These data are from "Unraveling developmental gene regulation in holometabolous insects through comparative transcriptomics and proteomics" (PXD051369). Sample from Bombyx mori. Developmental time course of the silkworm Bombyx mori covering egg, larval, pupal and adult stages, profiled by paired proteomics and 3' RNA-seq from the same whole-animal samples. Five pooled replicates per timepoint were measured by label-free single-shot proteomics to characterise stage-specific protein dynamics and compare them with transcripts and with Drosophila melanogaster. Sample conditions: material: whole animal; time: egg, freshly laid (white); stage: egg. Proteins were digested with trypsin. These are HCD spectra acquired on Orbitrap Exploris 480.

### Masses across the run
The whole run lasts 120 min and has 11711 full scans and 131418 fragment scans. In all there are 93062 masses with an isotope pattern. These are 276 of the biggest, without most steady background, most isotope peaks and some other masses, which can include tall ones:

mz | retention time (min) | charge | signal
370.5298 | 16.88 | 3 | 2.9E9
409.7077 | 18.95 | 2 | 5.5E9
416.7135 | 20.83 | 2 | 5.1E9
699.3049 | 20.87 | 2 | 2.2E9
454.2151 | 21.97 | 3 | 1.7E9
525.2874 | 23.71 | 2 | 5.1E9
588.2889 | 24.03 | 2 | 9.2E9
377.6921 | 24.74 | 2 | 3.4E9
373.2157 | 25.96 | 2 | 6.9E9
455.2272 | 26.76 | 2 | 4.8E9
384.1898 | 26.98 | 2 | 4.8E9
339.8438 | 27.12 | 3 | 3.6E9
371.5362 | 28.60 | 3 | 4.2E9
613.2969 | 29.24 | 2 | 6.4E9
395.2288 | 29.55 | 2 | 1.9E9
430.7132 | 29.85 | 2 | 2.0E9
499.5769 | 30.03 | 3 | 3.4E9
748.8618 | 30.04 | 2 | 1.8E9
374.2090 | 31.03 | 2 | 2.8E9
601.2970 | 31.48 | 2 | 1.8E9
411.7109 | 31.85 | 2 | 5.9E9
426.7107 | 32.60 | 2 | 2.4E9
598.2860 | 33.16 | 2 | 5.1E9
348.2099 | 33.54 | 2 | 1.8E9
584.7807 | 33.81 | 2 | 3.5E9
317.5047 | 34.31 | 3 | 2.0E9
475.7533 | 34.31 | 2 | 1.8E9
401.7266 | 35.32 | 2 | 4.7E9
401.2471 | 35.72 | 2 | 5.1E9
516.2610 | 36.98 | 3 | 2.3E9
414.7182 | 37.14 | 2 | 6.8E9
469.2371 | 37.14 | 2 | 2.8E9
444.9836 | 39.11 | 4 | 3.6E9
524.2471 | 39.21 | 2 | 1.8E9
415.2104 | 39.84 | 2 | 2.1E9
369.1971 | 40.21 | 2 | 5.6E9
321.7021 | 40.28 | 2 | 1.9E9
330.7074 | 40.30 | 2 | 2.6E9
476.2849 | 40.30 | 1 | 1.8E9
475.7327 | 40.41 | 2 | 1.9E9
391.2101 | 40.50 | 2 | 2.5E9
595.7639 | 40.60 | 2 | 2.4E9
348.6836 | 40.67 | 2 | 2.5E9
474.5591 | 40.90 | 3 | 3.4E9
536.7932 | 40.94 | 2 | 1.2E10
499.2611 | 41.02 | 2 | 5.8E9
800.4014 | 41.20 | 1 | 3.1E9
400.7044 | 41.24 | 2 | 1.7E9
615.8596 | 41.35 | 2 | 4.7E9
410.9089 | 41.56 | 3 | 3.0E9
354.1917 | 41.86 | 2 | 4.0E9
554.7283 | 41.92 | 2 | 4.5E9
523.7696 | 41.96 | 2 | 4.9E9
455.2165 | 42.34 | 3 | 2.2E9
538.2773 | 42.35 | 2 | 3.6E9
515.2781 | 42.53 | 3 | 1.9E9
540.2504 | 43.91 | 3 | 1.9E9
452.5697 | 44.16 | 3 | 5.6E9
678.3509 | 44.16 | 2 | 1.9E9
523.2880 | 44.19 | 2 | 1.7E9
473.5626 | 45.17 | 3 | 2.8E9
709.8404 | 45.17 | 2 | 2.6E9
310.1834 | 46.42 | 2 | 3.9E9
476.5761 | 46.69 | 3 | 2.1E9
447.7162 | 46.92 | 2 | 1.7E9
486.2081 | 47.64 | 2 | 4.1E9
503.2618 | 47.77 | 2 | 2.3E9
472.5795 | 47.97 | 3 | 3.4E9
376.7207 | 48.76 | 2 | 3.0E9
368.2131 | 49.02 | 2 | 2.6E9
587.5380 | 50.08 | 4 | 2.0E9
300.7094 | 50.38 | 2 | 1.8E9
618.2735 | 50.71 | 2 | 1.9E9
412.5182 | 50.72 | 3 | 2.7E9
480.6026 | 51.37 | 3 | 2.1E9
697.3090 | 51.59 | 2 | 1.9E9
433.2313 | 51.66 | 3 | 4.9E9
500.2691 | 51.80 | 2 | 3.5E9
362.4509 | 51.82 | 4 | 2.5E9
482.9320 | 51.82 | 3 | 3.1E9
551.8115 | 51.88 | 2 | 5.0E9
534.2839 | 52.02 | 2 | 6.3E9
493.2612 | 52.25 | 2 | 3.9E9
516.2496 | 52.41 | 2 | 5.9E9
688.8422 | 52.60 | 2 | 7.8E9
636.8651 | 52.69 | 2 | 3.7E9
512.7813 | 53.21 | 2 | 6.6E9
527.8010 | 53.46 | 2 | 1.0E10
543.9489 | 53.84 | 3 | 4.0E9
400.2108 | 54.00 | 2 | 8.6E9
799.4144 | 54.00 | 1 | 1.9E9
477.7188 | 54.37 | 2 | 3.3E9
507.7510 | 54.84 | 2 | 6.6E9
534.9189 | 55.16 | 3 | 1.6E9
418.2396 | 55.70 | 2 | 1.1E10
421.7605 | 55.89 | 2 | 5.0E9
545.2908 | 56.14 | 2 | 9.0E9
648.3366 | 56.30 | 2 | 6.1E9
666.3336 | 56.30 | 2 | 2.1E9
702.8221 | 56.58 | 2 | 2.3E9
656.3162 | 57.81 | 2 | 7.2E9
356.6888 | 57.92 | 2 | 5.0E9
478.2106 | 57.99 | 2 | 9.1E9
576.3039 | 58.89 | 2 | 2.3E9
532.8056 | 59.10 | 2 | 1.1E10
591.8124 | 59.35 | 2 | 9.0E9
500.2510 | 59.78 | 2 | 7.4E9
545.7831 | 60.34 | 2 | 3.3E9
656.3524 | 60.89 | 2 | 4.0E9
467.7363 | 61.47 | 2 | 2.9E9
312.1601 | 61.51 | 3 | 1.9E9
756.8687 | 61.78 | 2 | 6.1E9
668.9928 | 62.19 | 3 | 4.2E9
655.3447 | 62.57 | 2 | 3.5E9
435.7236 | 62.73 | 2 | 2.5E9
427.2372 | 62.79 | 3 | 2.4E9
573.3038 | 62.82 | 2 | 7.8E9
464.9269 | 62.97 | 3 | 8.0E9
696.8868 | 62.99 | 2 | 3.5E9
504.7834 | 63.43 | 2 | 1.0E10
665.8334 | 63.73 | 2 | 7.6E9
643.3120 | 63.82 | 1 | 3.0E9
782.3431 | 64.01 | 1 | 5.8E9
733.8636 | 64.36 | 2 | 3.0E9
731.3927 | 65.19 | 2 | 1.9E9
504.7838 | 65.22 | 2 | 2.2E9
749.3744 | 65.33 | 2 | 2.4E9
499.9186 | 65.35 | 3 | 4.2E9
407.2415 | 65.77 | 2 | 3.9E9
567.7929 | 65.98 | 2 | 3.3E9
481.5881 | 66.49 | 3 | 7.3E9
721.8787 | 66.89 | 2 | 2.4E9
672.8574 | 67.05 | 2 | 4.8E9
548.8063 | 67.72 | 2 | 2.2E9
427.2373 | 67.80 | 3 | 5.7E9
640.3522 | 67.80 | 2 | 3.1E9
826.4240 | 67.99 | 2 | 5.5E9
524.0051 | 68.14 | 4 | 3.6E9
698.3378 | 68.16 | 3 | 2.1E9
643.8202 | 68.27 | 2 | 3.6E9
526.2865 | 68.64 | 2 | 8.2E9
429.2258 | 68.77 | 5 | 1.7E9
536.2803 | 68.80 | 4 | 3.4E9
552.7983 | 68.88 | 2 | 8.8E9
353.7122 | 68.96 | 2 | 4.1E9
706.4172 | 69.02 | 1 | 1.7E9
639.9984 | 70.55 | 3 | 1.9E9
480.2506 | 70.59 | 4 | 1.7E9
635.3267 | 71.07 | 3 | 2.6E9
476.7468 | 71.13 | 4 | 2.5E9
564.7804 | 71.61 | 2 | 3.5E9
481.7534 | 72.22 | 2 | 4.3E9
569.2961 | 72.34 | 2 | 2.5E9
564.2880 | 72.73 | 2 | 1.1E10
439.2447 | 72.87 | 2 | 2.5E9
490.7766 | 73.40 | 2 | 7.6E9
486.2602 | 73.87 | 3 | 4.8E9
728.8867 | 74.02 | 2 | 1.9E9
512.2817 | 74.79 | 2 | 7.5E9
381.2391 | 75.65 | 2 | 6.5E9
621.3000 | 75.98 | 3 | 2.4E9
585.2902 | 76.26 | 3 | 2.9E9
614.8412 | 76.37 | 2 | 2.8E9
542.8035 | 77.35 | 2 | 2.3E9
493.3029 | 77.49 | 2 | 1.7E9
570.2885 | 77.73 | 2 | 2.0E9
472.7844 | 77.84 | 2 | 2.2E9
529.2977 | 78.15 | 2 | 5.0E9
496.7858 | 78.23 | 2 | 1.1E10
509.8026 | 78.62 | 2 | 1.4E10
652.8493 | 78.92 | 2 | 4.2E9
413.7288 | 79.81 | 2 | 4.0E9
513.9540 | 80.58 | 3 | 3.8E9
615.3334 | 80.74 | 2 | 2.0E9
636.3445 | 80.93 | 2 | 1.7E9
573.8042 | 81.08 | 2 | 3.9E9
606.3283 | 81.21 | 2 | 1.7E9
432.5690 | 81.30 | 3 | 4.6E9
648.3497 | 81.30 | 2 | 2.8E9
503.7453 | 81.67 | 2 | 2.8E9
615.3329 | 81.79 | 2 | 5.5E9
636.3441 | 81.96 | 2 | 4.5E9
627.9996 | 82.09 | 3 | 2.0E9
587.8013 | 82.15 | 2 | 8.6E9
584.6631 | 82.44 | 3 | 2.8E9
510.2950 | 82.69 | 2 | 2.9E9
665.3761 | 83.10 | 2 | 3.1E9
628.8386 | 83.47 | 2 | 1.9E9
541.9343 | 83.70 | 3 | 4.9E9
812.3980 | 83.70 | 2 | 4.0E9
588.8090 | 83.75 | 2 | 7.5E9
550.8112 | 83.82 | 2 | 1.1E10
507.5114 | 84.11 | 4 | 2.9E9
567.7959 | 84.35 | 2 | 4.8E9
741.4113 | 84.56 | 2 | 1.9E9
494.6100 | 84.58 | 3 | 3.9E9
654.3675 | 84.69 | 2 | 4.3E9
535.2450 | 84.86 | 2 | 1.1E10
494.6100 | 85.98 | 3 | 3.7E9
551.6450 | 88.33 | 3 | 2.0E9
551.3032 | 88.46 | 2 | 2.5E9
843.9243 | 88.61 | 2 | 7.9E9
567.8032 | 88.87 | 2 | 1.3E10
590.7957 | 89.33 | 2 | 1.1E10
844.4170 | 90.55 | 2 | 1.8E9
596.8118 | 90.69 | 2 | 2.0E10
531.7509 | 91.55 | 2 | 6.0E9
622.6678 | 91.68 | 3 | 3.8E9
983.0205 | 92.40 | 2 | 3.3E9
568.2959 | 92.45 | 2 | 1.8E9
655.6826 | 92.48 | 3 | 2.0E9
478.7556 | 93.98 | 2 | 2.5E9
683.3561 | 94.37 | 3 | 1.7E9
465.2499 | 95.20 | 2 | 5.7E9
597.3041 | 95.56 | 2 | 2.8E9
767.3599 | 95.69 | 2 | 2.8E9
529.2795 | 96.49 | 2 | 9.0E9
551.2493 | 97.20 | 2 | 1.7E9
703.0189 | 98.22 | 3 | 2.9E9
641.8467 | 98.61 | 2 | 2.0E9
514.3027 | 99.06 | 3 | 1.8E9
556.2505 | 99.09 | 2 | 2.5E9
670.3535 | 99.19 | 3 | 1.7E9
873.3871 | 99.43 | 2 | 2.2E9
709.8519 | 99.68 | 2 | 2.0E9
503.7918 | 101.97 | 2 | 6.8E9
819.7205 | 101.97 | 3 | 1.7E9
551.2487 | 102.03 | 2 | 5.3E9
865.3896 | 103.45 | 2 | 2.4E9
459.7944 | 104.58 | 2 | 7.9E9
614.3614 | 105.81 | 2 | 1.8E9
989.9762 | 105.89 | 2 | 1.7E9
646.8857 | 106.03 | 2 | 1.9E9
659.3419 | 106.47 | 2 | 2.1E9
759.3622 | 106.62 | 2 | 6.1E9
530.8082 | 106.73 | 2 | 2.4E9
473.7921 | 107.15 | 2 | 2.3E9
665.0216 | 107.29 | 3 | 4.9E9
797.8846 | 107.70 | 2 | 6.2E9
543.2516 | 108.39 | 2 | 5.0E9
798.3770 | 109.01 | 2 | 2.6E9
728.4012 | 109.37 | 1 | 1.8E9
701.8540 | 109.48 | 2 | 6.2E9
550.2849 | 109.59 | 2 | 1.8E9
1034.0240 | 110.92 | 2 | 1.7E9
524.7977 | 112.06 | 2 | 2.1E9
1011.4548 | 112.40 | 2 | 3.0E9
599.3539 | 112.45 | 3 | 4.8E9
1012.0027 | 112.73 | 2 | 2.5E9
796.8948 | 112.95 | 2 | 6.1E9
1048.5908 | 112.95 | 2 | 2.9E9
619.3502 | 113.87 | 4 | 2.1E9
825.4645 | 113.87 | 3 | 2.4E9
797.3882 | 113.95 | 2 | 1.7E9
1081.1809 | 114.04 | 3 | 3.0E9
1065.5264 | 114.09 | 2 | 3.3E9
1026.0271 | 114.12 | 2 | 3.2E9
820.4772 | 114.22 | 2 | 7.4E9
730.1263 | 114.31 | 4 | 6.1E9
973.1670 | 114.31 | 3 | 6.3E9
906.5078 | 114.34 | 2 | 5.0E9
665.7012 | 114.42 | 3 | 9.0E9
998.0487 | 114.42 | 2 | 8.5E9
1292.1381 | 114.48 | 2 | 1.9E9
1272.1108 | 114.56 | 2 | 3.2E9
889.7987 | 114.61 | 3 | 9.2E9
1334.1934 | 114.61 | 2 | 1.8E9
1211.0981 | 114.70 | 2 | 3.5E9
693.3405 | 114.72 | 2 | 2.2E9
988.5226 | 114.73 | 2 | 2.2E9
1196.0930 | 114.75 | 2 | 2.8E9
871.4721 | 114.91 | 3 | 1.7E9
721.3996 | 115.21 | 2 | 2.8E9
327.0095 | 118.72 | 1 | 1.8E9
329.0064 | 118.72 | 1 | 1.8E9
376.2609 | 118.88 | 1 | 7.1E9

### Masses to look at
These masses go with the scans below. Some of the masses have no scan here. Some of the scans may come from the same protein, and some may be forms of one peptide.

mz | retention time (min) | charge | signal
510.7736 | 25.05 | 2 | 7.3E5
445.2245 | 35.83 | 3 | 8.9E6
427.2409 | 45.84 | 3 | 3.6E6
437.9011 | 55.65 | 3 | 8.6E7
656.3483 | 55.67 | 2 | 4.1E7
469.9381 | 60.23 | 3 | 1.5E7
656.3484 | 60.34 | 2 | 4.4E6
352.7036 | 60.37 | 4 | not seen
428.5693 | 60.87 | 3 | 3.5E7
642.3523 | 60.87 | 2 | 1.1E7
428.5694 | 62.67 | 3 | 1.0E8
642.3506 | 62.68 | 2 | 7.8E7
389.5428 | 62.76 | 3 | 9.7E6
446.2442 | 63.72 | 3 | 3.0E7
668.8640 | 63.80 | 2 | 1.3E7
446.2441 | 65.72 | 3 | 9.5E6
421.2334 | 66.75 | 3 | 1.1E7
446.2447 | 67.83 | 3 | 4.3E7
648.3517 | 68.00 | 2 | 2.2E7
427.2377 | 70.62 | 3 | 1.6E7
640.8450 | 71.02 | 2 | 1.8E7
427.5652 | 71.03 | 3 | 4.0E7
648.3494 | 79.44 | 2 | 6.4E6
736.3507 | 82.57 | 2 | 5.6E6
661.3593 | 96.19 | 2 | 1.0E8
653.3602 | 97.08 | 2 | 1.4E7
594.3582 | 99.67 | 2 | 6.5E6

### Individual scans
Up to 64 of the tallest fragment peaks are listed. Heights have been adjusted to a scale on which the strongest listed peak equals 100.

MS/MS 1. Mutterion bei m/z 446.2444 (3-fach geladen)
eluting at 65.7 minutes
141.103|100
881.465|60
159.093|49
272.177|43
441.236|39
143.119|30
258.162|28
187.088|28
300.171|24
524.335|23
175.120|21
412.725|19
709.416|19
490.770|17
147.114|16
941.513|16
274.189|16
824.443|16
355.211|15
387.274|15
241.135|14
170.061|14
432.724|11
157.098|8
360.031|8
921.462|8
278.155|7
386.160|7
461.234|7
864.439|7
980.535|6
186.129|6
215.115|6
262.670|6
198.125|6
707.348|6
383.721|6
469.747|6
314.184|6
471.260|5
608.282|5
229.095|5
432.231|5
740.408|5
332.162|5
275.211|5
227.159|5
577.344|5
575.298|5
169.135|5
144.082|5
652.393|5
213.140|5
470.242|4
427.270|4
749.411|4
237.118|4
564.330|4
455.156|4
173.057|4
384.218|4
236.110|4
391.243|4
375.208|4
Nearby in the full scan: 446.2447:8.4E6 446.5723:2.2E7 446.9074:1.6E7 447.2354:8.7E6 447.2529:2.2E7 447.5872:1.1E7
Peak annotations: 175.120 = y1 +R, 274.189 = y2 +V, 387.274 = y3 +I, 524.335 = y4 +H, 262.670 = y4^2, 824.443 = y7 +NGE, 412.725 = y7^2, 881.465 = y8 +G, 441.236 = y8^2, 980.535 = y9 +V, 490.770 = y9^2, 864.439 = y8-NH3, 432.231 = y8-H2O^2, 432.724 = y8-NH3^2, 575.298 = y10-NH3^2, 143.119 = a1, 157.098 = internal VG, 229.095 = internal GNG, 159.093 = imm W
Top candidate: [+57.0215]-LWVGNGEHIVR
Reliability: more likely than not
Not ruled out: n/a
Protein: Uncharacterized protein (A0A8R1WFA7), if the peptide is right

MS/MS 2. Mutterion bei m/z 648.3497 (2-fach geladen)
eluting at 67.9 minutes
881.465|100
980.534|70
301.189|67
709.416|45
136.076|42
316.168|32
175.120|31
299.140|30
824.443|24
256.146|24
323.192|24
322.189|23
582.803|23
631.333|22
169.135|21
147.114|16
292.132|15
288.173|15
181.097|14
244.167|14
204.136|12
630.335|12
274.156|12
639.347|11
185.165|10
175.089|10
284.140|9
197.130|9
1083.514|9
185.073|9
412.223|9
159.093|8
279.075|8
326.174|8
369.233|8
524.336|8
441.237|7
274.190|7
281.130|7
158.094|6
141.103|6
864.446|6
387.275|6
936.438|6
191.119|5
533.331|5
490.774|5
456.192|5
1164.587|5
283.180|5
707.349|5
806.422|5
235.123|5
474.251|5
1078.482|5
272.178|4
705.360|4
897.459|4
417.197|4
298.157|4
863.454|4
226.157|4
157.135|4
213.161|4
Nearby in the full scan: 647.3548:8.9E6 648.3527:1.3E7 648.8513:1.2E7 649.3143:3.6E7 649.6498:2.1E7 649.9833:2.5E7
Peak annotations: 175.120 = y1 +R, 274.190 = y2 +V, 387.275 = y3 +I, 524.336 = y4 +H, 824.443 = y7 +NGE, 881.465 = y8 +G, 441.237 = y8^2, 980.534 = y9 +V, 490.774 = y9^2, 316.168 = b2 +LW[+15.9949], 158.094 = y1-NH3, 863.454 = y8-H2O, 864.446 = y8-NH3, 582.803 = y10-H2O^2, 298.157 = b2-H2O, 288.173 = a2, 639.347 = precursor-H2O^2, 159.093 = imm W
Top candidate: LW[+15.9949]VGNGEHIVR
Reliability: more likely than not
Not ruled out: n/a
Protein: Uncharacterized protein (A0A8R1WFA7), if the peptide is right

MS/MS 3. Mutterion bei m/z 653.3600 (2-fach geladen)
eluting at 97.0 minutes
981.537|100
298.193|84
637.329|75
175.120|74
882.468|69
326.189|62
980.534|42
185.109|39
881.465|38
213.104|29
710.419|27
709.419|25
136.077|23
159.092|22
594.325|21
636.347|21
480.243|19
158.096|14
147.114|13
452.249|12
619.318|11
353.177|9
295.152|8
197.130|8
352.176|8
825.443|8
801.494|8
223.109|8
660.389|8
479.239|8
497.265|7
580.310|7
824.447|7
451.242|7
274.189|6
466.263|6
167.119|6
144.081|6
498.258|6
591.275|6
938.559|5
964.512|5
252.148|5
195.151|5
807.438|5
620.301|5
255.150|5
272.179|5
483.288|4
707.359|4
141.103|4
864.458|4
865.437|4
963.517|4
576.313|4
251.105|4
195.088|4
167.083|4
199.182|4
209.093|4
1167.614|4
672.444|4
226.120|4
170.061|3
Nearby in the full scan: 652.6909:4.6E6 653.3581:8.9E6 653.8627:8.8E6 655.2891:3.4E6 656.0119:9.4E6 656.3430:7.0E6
Peak annotations: 175.120 = y1 +R, 274.189 = y2 +V, 824.447 = y7, 881.465 = y8 +G, 980.534 = y9 +V, 326.189 = b2 +[+26.0157]-LW, 158.096 = y1-NH3, 636.347 = y5-NH3, 963.517 = y9-NH3, 298.193 = a2, 159.092 = imm W, 964.512 = y9-NH3+i
Top candidate: [+26.0157]-LWVGNGEHIVR
Reliability: more likely than not
Not ruled out: n/a
Protein: Uncharacterized protein (A0A8R1WFA7), if the peptide is right

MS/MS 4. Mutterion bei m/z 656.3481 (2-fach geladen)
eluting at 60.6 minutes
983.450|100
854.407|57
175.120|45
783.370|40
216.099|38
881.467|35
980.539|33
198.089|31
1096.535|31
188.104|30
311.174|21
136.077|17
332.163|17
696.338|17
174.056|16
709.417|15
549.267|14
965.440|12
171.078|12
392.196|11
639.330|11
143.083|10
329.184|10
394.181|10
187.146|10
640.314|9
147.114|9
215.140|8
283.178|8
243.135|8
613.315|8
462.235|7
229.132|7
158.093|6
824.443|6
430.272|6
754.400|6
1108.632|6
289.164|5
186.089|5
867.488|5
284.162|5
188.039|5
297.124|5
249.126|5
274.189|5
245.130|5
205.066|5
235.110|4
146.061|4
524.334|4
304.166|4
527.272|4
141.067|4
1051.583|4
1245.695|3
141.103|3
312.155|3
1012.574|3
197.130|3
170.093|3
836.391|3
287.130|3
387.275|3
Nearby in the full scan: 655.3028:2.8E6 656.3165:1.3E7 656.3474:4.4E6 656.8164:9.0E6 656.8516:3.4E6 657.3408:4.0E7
Peak annotations: 175.120 = y1 +R, 274.189 = y2 +V, 387.275 = y3 +I, 524.334 = y4 +H, 824.443 = y7 +NGE, 881.467 = y8 +G, 980.539 = y9 +V, 332.163 = b2 +LW[+31.9898], 158.093 = y1-NH3, 304.166 = a2
Top candidate: LW[+31.9898]VGNGEHIVR
Reliability: highly likely
Not ruled out: n/a
Protein: Uncharacterized protein (A0A8R1WFA7)

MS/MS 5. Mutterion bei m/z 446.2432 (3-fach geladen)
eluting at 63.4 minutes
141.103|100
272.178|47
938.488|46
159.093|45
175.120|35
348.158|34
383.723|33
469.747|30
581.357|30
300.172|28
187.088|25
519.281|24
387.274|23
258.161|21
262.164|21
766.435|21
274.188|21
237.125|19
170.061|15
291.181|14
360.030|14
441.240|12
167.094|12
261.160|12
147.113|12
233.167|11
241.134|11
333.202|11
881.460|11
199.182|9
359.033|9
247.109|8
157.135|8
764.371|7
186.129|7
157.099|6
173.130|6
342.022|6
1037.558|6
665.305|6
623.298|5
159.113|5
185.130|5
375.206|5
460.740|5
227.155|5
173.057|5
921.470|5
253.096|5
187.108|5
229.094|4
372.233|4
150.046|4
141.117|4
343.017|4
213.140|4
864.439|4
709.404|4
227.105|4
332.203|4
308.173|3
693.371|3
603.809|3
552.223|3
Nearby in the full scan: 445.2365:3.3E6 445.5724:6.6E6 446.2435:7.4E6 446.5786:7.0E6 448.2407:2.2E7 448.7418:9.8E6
Relative to scan 4, the neutral mass is about 25.03 Da heavier. Shared peaks include scan 4's y1, y2 and y3.
Peak annotations: 175.120 = y1 +R, 274.188 = y2 +V, 387.274 = y3 +I, 581.357 = y4 +H[+57.0215], 291.181 = y4^2, 881.460 = y7 +NGE, 441.240 = y7^2, 938.488 = y8 +G, 469.747 = y8^2, 1037.558 = y9 +V, 519.281 = y9^2, 300.172 = b2 +LW, 693.371 = y5-NH3, 375.206 = y6-H2O^2, 864.439 = y7-NH3, 460.740 = y8-H2O^2, 603.809 = y10-NH3^2, 272.178 = a2, 157.099 = internal VG, 229.094 = internal GNG, 308.173 = internal H[+57.0215]I, 159.093 = imm W
Top candidate: LWVGNGEH[+57.0215]IVR
Reliability: highly likely
Not ruled out: n/a
Protein: Uncharacterized protein (A0A8R1WFA7)

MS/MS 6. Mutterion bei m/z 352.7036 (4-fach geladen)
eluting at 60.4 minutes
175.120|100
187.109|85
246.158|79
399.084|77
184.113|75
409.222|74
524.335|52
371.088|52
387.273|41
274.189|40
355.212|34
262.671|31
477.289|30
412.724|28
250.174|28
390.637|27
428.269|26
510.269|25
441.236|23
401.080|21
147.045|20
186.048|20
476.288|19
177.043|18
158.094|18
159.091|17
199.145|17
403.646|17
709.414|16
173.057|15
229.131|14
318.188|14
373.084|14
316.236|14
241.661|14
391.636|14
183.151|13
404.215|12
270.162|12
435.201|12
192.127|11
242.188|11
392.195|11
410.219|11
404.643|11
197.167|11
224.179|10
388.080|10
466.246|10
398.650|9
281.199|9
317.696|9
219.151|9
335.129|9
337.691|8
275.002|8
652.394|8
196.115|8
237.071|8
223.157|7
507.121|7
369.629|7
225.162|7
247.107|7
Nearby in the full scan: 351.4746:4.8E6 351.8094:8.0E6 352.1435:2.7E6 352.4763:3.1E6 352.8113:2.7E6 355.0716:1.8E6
Against scan 5, this peptide measures about 71.08 Da heavier. The peaks in common include scan 5's y1, y2 and y3.
Peak annotations: 175.120 = y1 +R, 274.189 = y2 +V, 387.273 = y3 +I, 524.335 = y4 +H, 262.671 = y4^2, 412.724 = y7^2 +NGE, 441.236 = y8^2 +G, 242.188 = b2 +KL, 428.269 = b3 +W, 158.094 = y1-NH3, 318.188 = y5-H2O^2, 404.215 = y7-NH3^2, 224.179 = b2-H2O, 225.162 = b2-NH3, 159.091 = imm W
Top candidate: KLWVGNGEHIVR
Reliability: almost certain
Not ruled out: n/a
Protein: Uncharacterized protein (A0A8R1WFA7)

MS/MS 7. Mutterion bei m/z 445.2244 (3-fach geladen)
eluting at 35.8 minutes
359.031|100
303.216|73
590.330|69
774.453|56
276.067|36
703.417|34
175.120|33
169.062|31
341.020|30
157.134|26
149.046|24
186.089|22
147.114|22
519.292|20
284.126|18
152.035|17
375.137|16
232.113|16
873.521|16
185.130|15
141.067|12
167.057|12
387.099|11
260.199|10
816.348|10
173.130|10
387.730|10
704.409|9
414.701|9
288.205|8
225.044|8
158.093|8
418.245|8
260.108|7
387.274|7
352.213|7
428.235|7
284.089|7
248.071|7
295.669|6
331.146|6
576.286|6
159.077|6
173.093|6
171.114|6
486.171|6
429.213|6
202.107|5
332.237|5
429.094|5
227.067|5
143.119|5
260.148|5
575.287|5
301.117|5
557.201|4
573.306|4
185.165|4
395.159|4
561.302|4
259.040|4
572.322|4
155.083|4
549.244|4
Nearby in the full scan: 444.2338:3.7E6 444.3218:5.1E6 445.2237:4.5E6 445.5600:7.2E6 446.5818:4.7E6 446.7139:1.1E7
Peak annotations: 175.120 = y1 +R, 303.216 = y2 +K, 418.245 = y3 +D, 519.292 = y4 +T, 260.148 = y4^2, 590.330 = y5 +A, 295.669 = y5^2, 703.417 = y6 +I, 352.213 = y6^2, 774.453 = y7 +A, 387.730 = y7^2, 873.521 = y8 +V, 186.089 = b2 +GQ, 301.117 = b3 +D, 572.322 = y5-H2O, 573.306 = y5-NH3, 169.062 = b2-NH3, 284.089 = b3-NH3, 158.093 = a2, 143.119 = internal VA-CO, 155.083 = internal AT-H2O, 157.134 = internal AI-CO, 171.114 = internal VA, 173.093 = internal AT, 185.130 = internal AI, 232.113 = internal C[+57.0215]V-CO, 248.071 = internal DC[+57.0215]-CO, 260.108 = internal C[+57.0215]V, 276.067 = internal DC[+57.0215], 331.146 = internal C[+57.0215]VA, 375.137 = internal DC[+57.0215]V
Top candidate: GQDC[+57.0215]VAIATDKR
Reliability: almost certain
Not ruled out: n/a
Protein: Proteasome subunit beta (732999, Q1HPR0)

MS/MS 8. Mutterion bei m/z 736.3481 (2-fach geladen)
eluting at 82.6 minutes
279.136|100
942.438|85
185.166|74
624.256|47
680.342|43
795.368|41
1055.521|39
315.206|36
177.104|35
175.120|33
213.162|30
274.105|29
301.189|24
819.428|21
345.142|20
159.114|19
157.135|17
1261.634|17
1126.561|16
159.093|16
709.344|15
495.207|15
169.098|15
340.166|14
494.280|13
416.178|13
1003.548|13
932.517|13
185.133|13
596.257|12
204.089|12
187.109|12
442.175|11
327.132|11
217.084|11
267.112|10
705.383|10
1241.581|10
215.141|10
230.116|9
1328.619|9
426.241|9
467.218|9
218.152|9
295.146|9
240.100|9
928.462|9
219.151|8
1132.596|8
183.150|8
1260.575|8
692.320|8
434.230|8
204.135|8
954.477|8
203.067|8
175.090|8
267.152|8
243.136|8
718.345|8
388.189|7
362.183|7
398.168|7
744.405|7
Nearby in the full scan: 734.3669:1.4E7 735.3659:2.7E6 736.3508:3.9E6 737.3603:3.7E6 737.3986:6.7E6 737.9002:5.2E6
Peak annotations: 175.120 = y1 +R, 494.280 = y4 +GYV, 680.342 = y6 +GE, 795.368 = y7 +D, 942.438 = y8 +F, 1055.521 = y9 +L, 1126.561 = y10 +A, 1241.581 = y11 +D, 1328.619 = y12 +S, 230.116 = b3 +AAS, 345.142 = b4 +D, 416.178 = b5 +A, 327.132 = b4-H2O, 398.168 = b5-H2O, 388.189 = a5, 274.105 = internal ASD
Top candidate: AASDALFDGEGYVR selected as M+1
Reliability: highly likely
Not ruled out: n/a
Protein: Luciferin 4-monooxygenase (A0A8R2R6Q6)

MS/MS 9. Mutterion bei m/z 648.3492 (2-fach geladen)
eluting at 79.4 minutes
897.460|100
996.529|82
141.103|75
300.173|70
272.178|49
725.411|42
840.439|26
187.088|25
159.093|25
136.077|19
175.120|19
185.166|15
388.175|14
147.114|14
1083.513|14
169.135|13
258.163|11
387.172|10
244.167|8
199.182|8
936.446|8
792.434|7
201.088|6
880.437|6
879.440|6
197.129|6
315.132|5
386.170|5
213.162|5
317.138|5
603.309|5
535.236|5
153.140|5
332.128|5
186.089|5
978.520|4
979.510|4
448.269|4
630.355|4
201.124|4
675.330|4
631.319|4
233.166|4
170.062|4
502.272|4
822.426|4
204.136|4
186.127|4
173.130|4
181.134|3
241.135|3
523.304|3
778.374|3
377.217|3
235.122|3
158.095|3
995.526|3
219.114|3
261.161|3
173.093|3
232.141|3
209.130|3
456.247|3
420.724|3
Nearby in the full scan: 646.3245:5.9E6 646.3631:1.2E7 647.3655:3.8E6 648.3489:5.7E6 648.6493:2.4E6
Peak annotations: 175.120 = y1 +R, 840.439 = y7, 420.724 = y7^2, 897.460 = y8 +G, 996.529 = y9 +V, 300.173 = b2 +LW, 158.095 = y1-NH3, 523.304 = y4-NH3, 822.426 = y7-H2O, 880.437 = y8-NH3, 978.520 = y9-H2O, 979.510 = y9-NH3, 272.178 = a2, 185.166 = internal IV-CO, 213.162 = internal IV, 159.093 = imm W
Top candidate: LWVGNGEH[+15.9949]IVR
Reliability: less likely
Not ruled out: n/a
Protein: Uncharacterized protein (A0A8R1WFA7), if the peptide is right

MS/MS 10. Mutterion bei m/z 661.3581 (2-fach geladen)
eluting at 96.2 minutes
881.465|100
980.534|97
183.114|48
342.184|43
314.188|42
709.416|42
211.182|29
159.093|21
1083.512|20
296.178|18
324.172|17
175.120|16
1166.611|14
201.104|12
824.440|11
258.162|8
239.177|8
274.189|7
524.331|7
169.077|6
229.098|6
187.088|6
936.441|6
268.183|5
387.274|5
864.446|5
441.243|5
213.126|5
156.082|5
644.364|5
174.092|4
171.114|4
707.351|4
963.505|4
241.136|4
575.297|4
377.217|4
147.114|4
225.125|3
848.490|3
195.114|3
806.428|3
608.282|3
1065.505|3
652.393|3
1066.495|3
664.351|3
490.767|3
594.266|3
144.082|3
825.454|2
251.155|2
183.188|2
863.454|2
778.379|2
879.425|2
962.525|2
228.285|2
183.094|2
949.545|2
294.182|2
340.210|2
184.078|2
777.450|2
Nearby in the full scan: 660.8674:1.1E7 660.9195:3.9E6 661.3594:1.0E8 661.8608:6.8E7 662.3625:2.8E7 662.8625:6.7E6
Against scan 5, this peptide measures about 15.01 Da lighter. The peaks in common include that scan's y1, y2 and y3.
Peak annotations: 175.120 = y1 +R, 274.189 = y2 +V, 387.274 = y3 +I, 524.331 = y4 +H, 824.440 = y7 +NGE, 881.465 = y8 +G, 980.534 = y9 +V, 490.767 = y9^2, 1166.611 = y10 +W, 342.184 = b2 +[+42.0106]-LW, 806.428 = y7-H2O, 863.454 = y8-H2O, 864.446 = y8-NH3, 962.525 = y9-H2O, 963.505 = y9-NH3, 575.297 = y10-NH3^2, 324.172 = b2-H2O, 314.188 = a2, 159.093 = imm W
Top candidate: [+42.0106]-LWVGNGEHIVR
Reliability: more likely than not
Not ruled out: n/a
Protein: Uncharacterized protein (A0A8R1WFA7), if the peptide is right

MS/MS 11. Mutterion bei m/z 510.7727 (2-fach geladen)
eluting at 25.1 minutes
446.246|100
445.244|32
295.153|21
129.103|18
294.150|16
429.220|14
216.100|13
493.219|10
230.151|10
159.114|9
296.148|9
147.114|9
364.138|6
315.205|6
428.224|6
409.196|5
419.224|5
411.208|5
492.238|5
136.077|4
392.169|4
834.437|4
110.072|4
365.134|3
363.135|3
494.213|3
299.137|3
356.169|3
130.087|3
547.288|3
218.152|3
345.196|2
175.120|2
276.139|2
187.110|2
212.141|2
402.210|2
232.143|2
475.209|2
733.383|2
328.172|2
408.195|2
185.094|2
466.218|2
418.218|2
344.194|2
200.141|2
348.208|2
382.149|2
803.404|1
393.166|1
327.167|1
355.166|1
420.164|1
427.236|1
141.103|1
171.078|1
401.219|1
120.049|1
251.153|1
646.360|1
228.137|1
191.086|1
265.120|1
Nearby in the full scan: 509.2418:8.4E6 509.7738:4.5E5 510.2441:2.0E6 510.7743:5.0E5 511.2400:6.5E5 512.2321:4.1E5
Peak annotations: 147.114 = y1 +K, 218.152 = y2 +A, 547.288 = y6, 646.360 = y7 +V, 733.383 = y8 +S, 834.437 = y9 +T, 187.110 = b2 +SV, 803.404 = b9, 129.103 = y1-H2O, 130.087 = y1-NH3, 200.141 = y2-H2O, 159.114 = a2
Top candidate: SVTSVSNAGAK
Reliability: highly likely
Not ruled out: n/a
Protein: Small ribosomal subunit protein uS5m (732873, Q1HQC2)

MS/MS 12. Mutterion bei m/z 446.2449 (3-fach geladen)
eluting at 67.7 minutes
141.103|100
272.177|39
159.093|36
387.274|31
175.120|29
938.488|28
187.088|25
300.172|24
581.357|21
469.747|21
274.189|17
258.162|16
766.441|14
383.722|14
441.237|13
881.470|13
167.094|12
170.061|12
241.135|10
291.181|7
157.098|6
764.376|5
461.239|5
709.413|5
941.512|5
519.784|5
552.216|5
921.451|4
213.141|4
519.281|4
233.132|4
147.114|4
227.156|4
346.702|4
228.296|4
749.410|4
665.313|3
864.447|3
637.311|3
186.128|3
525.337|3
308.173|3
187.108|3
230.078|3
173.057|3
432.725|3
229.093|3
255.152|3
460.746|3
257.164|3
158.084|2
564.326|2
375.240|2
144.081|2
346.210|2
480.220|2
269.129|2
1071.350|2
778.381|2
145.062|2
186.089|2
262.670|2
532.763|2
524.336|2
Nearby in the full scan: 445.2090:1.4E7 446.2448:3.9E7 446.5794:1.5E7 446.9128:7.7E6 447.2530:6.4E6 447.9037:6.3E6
The same precursor as scan 5, but 4 min later. Recurring here: scan 5's y3, y4, y4^2, y7, y7^2, y8, y8^2 and y9^2.
Peak annotations: 175.120 = y1 +R, 274.189 = y2 +V, 387.274 = y3 +I, 581.357 = y4 +H[+57.0215], 291.181 = y4^2, 881.470 = y7 +NGE, 441.237 = y7^2, 938.488 = y8 +G, 469.747 = y8^2, 519.281 = y9^2 +V, 300.172 = b2 +LW, 257.164 = y2-NH3, 564.326 = y4-NH3, 346.702 = y5-H2O^2, 749.410 = y6-H2O, 432.725 = y7-NH3^2, 460.746 = y8-H2O^2, 272.177 = a2, 157.098 = internal VG, 229.093 = internal GNG, 308.173 = internal H[+57.0215]I, 159.093 = imm W, 519.784 = y9^2+i
Top candidate: LWVGNGEH[+57.0215]IVR
Reliability: more likely than not
Not ruled out: n/a
Protein: Uncharacterized protein (A0A8R1WFA7), if the peptide is right

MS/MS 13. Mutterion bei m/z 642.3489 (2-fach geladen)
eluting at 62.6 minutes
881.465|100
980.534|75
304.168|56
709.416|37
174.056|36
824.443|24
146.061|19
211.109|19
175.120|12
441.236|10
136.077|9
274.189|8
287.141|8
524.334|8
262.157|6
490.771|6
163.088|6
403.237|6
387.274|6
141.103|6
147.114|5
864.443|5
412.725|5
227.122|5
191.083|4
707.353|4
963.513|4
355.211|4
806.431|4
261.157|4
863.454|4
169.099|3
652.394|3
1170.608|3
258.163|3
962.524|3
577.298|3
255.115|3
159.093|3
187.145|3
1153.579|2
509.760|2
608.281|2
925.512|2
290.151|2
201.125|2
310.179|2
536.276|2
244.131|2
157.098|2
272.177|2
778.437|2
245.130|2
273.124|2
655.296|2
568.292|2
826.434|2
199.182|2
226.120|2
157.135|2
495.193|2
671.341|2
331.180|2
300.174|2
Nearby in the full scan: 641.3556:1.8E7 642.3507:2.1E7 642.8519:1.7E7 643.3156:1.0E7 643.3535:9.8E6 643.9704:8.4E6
Against scan 5, the neutral mass is about 53.02 Da lighter. The peaks in common include scan 5's y1, y2 and y3.
Peak annotations: 175.120 = y1 +R, 274.189 = y2 +V, 387.274 = y3 +I, 524.334 = y4 +H, 824.443 = y7 +NGE, 412.725 = y7^2, 881.465 = y8 +G, 441.236 = y8^2, 980.534 = y9 +V, 490.771 = y9^2, 1170.608 = y10 +W[+3.9949], 304.168 = b2 +LW[+3.9949], 403.237 = b3 +V, 806.431 = y7-H2O, 863.454 = y8-H2O, 864.443 = y8-NH3, 962.524 = y9-H2O, 963.513 = y9-NH3, 1153.579 = y10-NH3, 577.298 = y10-NH3^2, 157.098 = internal VG, 262.157 = internal W[+3.9949]V-CO, 290.151 = internal W[+3.9949]V, 159.093 = imm W
Top candidate: LW[+3.9949]VGNGEHIVR
Reliability: highly likely
Not ruled out: n/a
Protein: Uncharacterized protein (A0A8R1WFA7)

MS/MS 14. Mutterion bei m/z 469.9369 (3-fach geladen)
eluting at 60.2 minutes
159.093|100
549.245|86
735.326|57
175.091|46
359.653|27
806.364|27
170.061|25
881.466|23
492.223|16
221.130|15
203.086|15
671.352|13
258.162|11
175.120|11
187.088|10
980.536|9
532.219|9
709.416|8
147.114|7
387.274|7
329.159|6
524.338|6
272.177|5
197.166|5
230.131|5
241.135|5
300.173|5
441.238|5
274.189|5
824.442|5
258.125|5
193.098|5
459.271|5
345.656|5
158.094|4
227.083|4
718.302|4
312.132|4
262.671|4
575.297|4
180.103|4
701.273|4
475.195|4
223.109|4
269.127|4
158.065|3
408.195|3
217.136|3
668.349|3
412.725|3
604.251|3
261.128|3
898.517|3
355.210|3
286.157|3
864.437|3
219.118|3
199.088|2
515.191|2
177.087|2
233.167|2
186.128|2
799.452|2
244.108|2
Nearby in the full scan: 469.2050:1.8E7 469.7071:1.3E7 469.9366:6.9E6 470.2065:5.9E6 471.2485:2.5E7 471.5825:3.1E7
Same neutral mass as scan 6, in a different charge state and at about the same time. Recurring here: scan 6's y1, y2, y3, y4, y4^2, y7^2 and y8^2.
Peak annotations: 175.120 = y1 +R, 274.189 = y2 +V, 387.274 = y3 +I, 524.338 = y4 +H, 262.671 = y4^2, 824.442 = y7 +NGE, 412.725 = y7^2, 881.466 = y8 +G, 441.238 = y8^2, 980.536 = y9 +V, 158.094 = y1-NH3, 864.437 = y8-NH3, 575.297 = y10-NH3^2, 159.093 = imm W
Top candidate: KLWVGNGEHIVR
Reliability: almost certain
Not ruled out: n/a
Protein: Uncharacterized protein (A0A8R1WFA7)

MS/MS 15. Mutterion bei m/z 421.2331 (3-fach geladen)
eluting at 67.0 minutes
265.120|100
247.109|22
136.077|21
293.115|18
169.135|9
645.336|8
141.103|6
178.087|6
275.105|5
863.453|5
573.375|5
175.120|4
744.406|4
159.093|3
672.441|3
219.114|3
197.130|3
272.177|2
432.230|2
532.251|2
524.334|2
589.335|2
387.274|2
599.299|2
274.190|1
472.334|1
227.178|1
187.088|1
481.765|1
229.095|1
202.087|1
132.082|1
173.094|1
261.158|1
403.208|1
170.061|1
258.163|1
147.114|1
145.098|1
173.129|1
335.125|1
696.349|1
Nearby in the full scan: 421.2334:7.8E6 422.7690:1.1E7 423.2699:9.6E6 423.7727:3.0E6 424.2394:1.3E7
Peak annotations: 175.120 = y1 +R, 274.190 = y2 +V, 387.274 = y3 +I, 524.334 = y4 +H, 863.453 = y8, 432.230 = y8^2, 481.765 = y9^2 +V, 272.177 = a2, 159.093 = imm W
Top candidate: LWVGNGE[-18.0106]HIVR
Reliability: less likely
Not ruled out: n/a
Protein: Uncharacterized protein (A0A8R1WFA7), if the peptide is right

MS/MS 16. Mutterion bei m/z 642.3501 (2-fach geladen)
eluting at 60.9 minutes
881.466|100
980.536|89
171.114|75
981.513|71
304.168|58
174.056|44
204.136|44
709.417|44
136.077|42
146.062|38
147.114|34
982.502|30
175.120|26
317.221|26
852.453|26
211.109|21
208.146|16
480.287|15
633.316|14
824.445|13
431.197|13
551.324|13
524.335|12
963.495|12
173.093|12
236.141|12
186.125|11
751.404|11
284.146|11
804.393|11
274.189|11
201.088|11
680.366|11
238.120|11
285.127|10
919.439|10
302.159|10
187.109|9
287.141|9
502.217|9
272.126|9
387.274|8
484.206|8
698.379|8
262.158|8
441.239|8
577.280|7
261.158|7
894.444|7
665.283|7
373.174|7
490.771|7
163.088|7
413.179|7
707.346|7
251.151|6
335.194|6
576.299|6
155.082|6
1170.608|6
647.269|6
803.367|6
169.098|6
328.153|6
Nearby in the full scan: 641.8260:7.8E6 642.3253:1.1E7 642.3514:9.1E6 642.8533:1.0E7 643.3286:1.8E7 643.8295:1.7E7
The same precursor as scan 13, but 2 min earlier. The peaks in common include scan 13's y3, y4, y7, y8, y8^2, y9, y9^2 and y10.
Peak annotations: 175.120 = y1 +R, 274.189 = y2 +V, 387.274 = y3 +I, 524.335 = y4 +H, 824.445 = y7 +NGE, 881.466 = y8 +G, 441.239 = y8^2, 980.536 = y9 +V, 490.771 = y9^2, 1170.608 = y10 +W[+3.9949], 304.168 = b2 +LW[+3.9949]
Top candidate: LW[+3.9949]VGNGEHIVR
Reliability: highly likely
Not ruled out: n/a
Protein: Uncharacterized protein (A0A8R1WFA7)

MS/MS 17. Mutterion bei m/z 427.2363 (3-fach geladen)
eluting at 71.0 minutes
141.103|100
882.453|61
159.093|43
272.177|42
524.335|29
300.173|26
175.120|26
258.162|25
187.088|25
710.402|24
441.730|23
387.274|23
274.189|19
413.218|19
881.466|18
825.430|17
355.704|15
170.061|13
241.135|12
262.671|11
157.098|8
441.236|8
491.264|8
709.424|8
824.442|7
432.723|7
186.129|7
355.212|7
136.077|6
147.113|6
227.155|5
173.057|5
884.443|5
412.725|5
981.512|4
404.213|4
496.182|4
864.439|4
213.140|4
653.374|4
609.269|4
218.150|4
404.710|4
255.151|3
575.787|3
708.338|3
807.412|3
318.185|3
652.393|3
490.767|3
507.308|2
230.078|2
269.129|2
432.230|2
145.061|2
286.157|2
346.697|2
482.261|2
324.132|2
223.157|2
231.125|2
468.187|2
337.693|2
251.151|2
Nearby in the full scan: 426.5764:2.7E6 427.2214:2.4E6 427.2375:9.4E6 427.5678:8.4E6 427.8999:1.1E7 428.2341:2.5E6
Against scan 5, the neutral mass is about 57.02 Da lighter. Recurring here: scan 5's b2, y1, y2 and y3. Shifted by that mass, divided by the ion's charge: that scan's y4 to 524.335, y4^2 to 262.671, y7 to 824.442, y7^2 to 412.725, y8 to 881.466.
Peak annotations: 175.120 = y1 +R, 274.189 = y2 +V, 387.274 = y3 +I, 524.335 = y4 +H, 262.671 = y4^2, 653.374 = y5 +E, 710.402 = y6 +G, 355.704 = y6^2, 824.442 = y7 +N, 412.725 = y7^2, 881.466 = y8 +G, 441.236 = y8^2, 490.767 = y9^2 +V, 300.173 = b2 +LW, 507.308 = y4-NH3, 318.185 = y5-H2O^2, 346.697 = y6-H2O^2, 807.412 = y7-NH3, 404.213 = y7-NH3^2, 864.439 = y8-NH3, 432.230 = y8-H2O^2, 432.723 = y8-NH3^2, 482.261 = y9-NH3^2, 272.177 = a2, 157.098 = internal VG, 223.157 = internal HI-CO, 251.151 = internal HI, 258.162 = internal WV-CO, 286.157 = internal WV, 324.132 = internal GEH, 159.093 = imm W
Top candidate: LWVGNGEHIVR
Reliability: almost certain
Not ruled out: n/a
Protein: Uncharacterized protein (A0A8R1WFA7)

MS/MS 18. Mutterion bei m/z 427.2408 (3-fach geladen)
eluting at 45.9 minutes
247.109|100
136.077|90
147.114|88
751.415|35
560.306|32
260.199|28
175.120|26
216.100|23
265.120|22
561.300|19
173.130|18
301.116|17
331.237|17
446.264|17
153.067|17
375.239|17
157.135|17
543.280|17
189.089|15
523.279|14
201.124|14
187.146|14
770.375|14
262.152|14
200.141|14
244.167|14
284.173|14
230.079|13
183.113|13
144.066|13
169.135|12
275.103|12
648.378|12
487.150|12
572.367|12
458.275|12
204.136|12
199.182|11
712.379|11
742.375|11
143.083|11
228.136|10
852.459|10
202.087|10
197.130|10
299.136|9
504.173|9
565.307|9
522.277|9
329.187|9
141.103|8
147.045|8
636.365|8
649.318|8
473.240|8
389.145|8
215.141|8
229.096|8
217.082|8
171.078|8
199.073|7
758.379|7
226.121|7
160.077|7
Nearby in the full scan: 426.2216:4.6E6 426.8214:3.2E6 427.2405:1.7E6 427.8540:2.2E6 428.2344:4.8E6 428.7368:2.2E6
Peak annotations: 147.114 = y1 +K, 284.173 = y2 +H, 751.415 = y6, 852.459 = y7 +T, 201.124 = b2 +VT, 183.113 = b2-H2O, 173.130 = a2
Top candidate: VTNLTPQEIHK
Reliability: almost certain
Not ruled out: n/a
Protein: Probable U2 small nuclear ribonucleoprotein A' (Q1HPT8)

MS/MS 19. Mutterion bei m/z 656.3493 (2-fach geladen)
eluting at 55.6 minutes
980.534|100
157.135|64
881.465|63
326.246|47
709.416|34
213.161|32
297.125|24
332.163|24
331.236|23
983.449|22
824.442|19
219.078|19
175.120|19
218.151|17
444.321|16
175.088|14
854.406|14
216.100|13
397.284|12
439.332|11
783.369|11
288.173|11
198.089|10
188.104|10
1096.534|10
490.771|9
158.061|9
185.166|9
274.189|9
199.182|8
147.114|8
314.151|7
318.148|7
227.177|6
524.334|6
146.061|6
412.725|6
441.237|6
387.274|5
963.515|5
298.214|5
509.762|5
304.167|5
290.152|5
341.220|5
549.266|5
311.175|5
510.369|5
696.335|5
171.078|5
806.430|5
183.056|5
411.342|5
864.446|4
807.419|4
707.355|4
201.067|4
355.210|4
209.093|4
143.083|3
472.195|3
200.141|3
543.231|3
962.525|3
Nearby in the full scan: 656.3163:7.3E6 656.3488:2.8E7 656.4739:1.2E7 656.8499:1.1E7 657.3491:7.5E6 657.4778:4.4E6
The same precursor as scan 4, but 5 min earlier. The peaks in common include scan 4's b2, y1, y2, y3, y4, y7, y8 and y9.
Peak annotations: 175.120 = y1 +R, 274.189 = y2 +V, 387.274 = y3 +I, 524.334 = y4 +H, 824.442 = y7 +NGE, 412.725 = y7^2, 881.465 = y8 +G, 441.237 = y8^2, 980.534 = y9 +V, 490.771 = y9^2, 332.163 = b2 +LW[+31.9898], 806.430 = y7-H2O, 807.419 = y7-NH3, 864.446 = y8-NH3, 962.525 = y9-H2O, 963.515 = y9-NH3, 314.151 = b2-H2O, 304.167 = a2
Top candidate: LW[+31.9898]VGNGEHIVR
Reliability: highly likely
Not ruled out: n/a
Protein: Uncharacterized protein (A0A8R1WFA7)

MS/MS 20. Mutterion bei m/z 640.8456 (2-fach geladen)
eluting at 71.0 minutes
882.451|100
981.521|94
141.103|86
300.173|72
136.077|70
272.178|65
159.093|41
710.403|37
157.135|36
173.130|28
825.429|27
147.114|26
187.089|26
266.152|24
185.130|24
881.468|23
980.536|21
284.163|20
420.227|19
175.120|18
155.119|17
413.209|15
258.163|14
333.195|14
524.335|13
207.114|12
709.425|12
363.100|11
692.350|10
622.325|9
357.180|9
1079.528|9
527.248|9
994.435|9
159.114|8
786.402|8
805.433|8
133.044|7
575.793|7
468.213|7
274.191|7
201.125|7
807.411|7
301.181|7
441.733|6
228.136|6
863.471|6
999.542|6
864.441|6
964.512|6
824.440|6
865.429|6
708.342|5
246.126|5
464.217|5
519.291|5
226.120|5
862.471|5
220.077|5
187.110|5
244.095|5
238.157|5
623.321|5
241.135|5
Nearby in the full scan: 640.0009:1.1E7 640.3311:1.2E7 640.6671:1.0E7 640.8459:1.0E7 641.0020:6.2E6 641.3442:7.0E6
Against scan 17, the neutral mass is about 0.99 Da heavier. Shared peaks include that scan's b2, y1, y2, y4 and y6. Moved by the same mass, divided by the ion's charge: scan 17's y7 to 825.429, y8 to 882.451, y8^2 to 441.733.
Peak annotations: 175.120 = y1 +R, 274.191 = y2 +V, 524.335 = y4 +HI, 710.403 = y6 +GE, 825.429 = y7 +N[+0.9840], 882.451 = y8 +G, 441.733 = y8^2, 981.521 = y9 +V, 300.173 = b2 +LW, 807.411 = y7-H2O, 864.441 = y8-H2O, 865.429 = y8-NH3, 575.793 = y10-NH3^2, 272.178 = a2, 159.093 = imm W
Top candidate: LWVGN[+0.9840]GEHIVR
Reliability: almost certain
Not ruled out: n/a
Protein: Uncharacterized protein (A0A8R1WFA7)

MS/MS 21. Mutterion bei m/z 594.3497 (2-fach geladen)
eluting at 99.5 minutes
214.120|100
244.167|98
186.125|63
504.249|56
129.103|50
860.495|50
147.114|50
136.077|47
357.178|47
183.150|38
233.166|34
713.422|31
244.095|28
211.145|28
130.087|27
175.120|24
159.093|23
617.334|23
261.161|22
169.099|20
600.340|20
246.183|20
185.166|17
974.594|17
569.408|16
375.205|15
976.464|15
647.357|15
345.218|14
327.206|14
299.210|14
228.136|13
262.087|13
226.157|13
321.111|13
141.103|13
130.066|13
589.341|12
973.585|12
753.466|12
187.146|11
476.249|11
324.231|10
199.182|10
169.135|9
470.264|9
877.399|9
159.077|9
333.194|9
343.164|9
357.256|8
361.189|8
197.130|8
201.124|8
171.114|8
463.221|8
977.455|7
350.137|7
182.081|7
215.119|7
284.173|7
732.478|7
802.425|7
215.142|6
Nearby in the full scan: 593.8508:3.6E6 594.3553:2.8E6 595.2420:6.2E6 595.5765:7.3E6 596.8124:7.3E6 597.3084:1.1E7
Peak annotations: 147.114 = y1 +K, 244.167 = y2 +P, 357.256 = y3 +I, 600.340 = y5 +NE, 713.422 = y6 +I, 860.495 = y7 +F, 973.585 = y8 +I, 214.120 = b3 +GGV, 327.206 = b4 +I, 129.103 = y1-H2O, 130.087 = y1-NH3, 226.157 = y2-H2O, 186.125 = a3, 299.210 = a4, 357.178 = internal INE, 375.205 = internal FIN, 470.264 = internal INEI, 504.249 = internal FINE, 974.594 = y8+i
Top candidate: GGVIFINEIPK selected as M+1
Reliability: almost certain
Not ruled out: n/a
Protein: Luciferin 4-monooxygenase (A0A8R2R6Q6)

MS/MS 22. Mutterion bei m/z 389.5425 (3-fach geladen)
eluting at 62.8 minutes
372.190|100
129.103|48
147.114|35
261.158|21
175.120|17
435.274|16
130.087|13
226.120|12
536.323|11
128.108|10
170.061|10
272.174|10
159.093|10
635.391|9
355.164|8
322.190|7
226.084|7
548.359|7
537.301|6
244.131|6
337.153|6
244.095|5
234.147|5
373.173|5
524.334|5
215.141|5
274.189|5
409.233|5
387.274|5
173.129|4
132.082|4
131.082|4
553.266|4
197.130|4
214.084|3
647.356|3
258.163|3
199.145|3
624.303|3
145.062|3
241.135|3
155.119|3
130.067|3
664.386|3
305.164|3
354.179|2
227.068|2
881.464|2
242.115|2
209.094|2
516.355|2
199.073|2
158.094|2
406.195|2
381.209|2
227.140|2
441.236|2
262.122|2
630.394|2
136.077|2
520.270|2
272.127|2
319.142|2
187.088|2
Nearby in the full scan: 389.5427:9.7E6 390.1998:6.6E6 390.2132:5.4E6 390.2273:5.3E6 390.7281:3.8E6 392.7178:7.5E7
Relative to scan 17, the neutral mass is about 113.08 Da lighter. Shared peaks include that scan's y1, y2, y3, y4, y8 and y8^2.
Peak annotations: 175.120 = y1 +R, 274.189 = y2 +V, 387.274 = y3 +I, 524.334 = y4 +H, 881.464 = y8, 441.236 = y8^2, 158.094 = y1-NH3, 258.163 = a2, 159.093 = imm W
Top candidate: WVGNGEHIVR
Reliability: highly likely
Not ruled out: n/a
Protein: Uncharacterized protein (A0A8R1WFA7)

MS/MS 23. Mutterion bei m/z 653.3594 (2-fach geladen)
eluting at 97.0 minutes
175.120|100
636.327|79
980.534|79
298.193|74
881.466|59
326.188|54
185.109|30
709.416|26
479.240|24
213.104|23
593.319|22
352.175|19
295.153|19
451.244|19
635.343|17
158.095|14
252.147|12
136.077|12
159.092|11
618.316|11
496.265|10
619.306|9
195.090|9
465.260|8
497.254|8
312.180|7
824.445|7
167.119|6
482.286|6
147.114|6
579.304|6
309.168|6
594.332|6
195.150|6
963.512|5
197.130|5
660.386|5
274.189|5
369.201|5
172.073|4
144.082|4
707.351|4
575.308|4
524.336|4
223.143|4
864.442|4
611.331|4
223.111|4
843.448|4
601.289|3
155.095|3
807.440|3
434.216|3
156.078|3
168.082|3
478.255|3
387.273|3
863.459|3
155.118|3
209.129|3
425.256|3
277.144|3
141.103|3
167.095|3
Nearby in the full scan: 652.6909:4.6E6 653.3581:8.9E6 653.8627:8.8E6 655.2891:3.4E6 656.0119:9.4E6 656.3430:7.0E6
Compared with scan 17, this peptide measures about 26.02 Da heavier. The peaks in common include that scan's y1, y2, y3, y4, y7 and y8. Shifted by that mass: scan 17's b2 to 326.188.
Peak annotations: 175.120 = y1 +R, 274.189 = y2 +V, 387.273 = y3 +I, 524.336 = y4 +H, 824.445 = y7 +NGE, 881.466 = y8 +G, 980.534 = y9 +V, 326.188 = b2 +[+26.0157]-LW, 425.256 = b3 +V, 158.095 = y1-NH3, 863.459 = y8-H2O, 864.442 = y8-NH3, 963.512 = y9-NH3, 298.193 = a2, 172.073 = internal GN, 159.092 = imm W
Top candidate: [+26.0157]-LWVGNGEHIVR
Reliability: more likely than not
Not ruled out: n/a
Protein: Uncharacterized protein (A0A8R1WFA7), if the peptide is right

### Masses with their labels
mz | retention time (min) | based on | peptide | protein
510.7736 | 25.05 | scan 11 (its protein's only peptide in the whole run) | SVTSVSNAGAK | Small ribosomal subunit protein uS5m (Q1HQC2) (rests on one peptide)
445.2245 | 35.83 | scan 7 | GQDC[+57.0215]VAIATDKR | Proteasome subunit beta (Q1HPR0)
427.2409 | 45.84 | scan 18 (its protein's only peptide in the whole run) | VTNLTPQEIHK | Probable U2 small nuclear ribonucleoprotein A' (Q1HPT8) (rests on one peptide)
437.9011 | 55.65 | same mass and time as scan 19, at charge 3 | LW[+31.9898]VGNGEHIVR | Uncharacterized protein (A0A8R1WFA7)
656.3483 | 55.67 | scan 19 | LW[+31.9898]VGNGEHIVR | Uncharacterized protein (A0A8R1WFA7)
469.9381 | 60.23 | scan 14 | KLWVGNGEHIVR | Uncharacterized protein (A0A8R1WFA7)
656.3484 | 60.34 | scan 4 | LW[+31.9898]VGNGEHIVR | Uncharacterized protein (A0A8R1WFA7)
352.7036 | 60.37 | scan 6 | KLWVGNGEHIVR | Uncharacterized protein (A0A8R1WFA7)
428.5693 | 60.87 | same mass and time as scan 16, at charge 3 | LW[+3.9949]VGNGEHIVR | Uncharacterized protein (A0A8R1WFA7)
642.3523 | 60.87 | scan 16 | LW[+3.9949]VGNGEHIVR | Uncharacterized protein (A0A8R1WFA7)
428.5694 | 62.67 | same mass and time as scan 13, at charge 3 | LW[+3.9949]VGNGEHIVR | Uncharacterized protein (A0A8R1WFA7)
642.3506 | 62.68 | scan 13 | LW[+3.9949]VGNGEHIVR | Uncharacterized protein (A0A8R1WFA7)
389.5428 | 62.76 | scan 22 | WVGNGEHIVR | Uncharacterized protein (A0A8R1WFA7)
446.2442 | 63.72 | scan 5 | LWVGNGEH[+57.0215]IVR | Uncharacterized protein (A0A8R1WFA7)
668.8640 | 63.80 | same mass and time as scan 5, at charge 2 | LWVGNGEH[+57.0215]IVR | Uncharacterized protein (A0A8R1WFA7)
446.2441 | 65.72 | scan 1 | [+57.0215]-LWVGNGEHIVR (uncertain) | Uncharacterized protein (A0A8R1WFA7), if the peptide is right
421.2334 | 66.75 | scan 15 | LWVGNGE[-18.0106]HIVR (only a guess) | Uncharacterized protein (A0A8R1WFA7), if the peptide is right
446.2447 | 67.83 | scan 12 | LWVGNGEH[+57.0215]IVR (uncertain) | Uncharacterized protein (A0A8R1WFA7), if the peptide is right
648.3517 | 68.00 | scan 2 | LW[+15.9949]VGNGEHIVR (uncertain) | Uncharacterized protein (A0A8R1WFA7), if the peptide is right
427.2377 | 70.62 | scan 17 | LWVGNGEHIVR | Uncharacterized protein (A0A8R1WFA7)
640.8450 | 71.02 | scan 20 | LWVGN[+0.9840]GEHIVR | Uncharacterized protein (A0A8R1WFA7)
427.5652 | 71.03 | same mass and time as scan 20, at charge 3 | LWVGN[+0.9840]GEHIVR | Uncharacterized protein (A0A8R1WFA7)
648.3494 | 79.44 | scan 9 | LWVGNGEH[+15.9949]IVR (only a guess) | Uncharacterized protein (A0A8R1WFA7), if the peptide is right
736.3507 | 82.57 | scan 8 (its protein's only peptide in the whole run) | AASDALFDGEGYVR selected as M+1 | Luciferin 4-monooxygenase (A0A8R2R6Q6) (rests on one peptide)
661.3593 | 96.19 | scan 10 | [+42.0106]-LWVGNGEHIVR (uncertain) | Uncharacterized protein (A0A8R1WFA7), if the peptide is right
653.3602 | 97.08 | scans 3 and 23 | [+26.0157]-LWVGNGEHIVR (uncertain) | Uncharacterized protein (A0A8R1WFA7), if the peptide is right
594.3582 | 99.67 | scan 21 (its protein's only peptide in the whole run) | GGVIFINEIPK selected as M+1 | Luciferin 4-monooxygenase (A0A8R2R6Q6) (rests on one peptide)

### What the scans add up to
- Scans 4, 5, 6, 13, 14, 16, 17, 19, 20 and 22: 3 peptides of Uncharacterized protein (A0A8R1WFA7). These scans cover residues 83-94 of its 264 residues. Scans 1, 2, 3, 9, 10, 12, 15 and 23 may belong here too.
- Scans 8 and 21: 2 peptides of Luciferin 4-monooxygenase (A0A8R2R6Q6). These scans cover residues 403-416 and 511-521 of its 543 residues.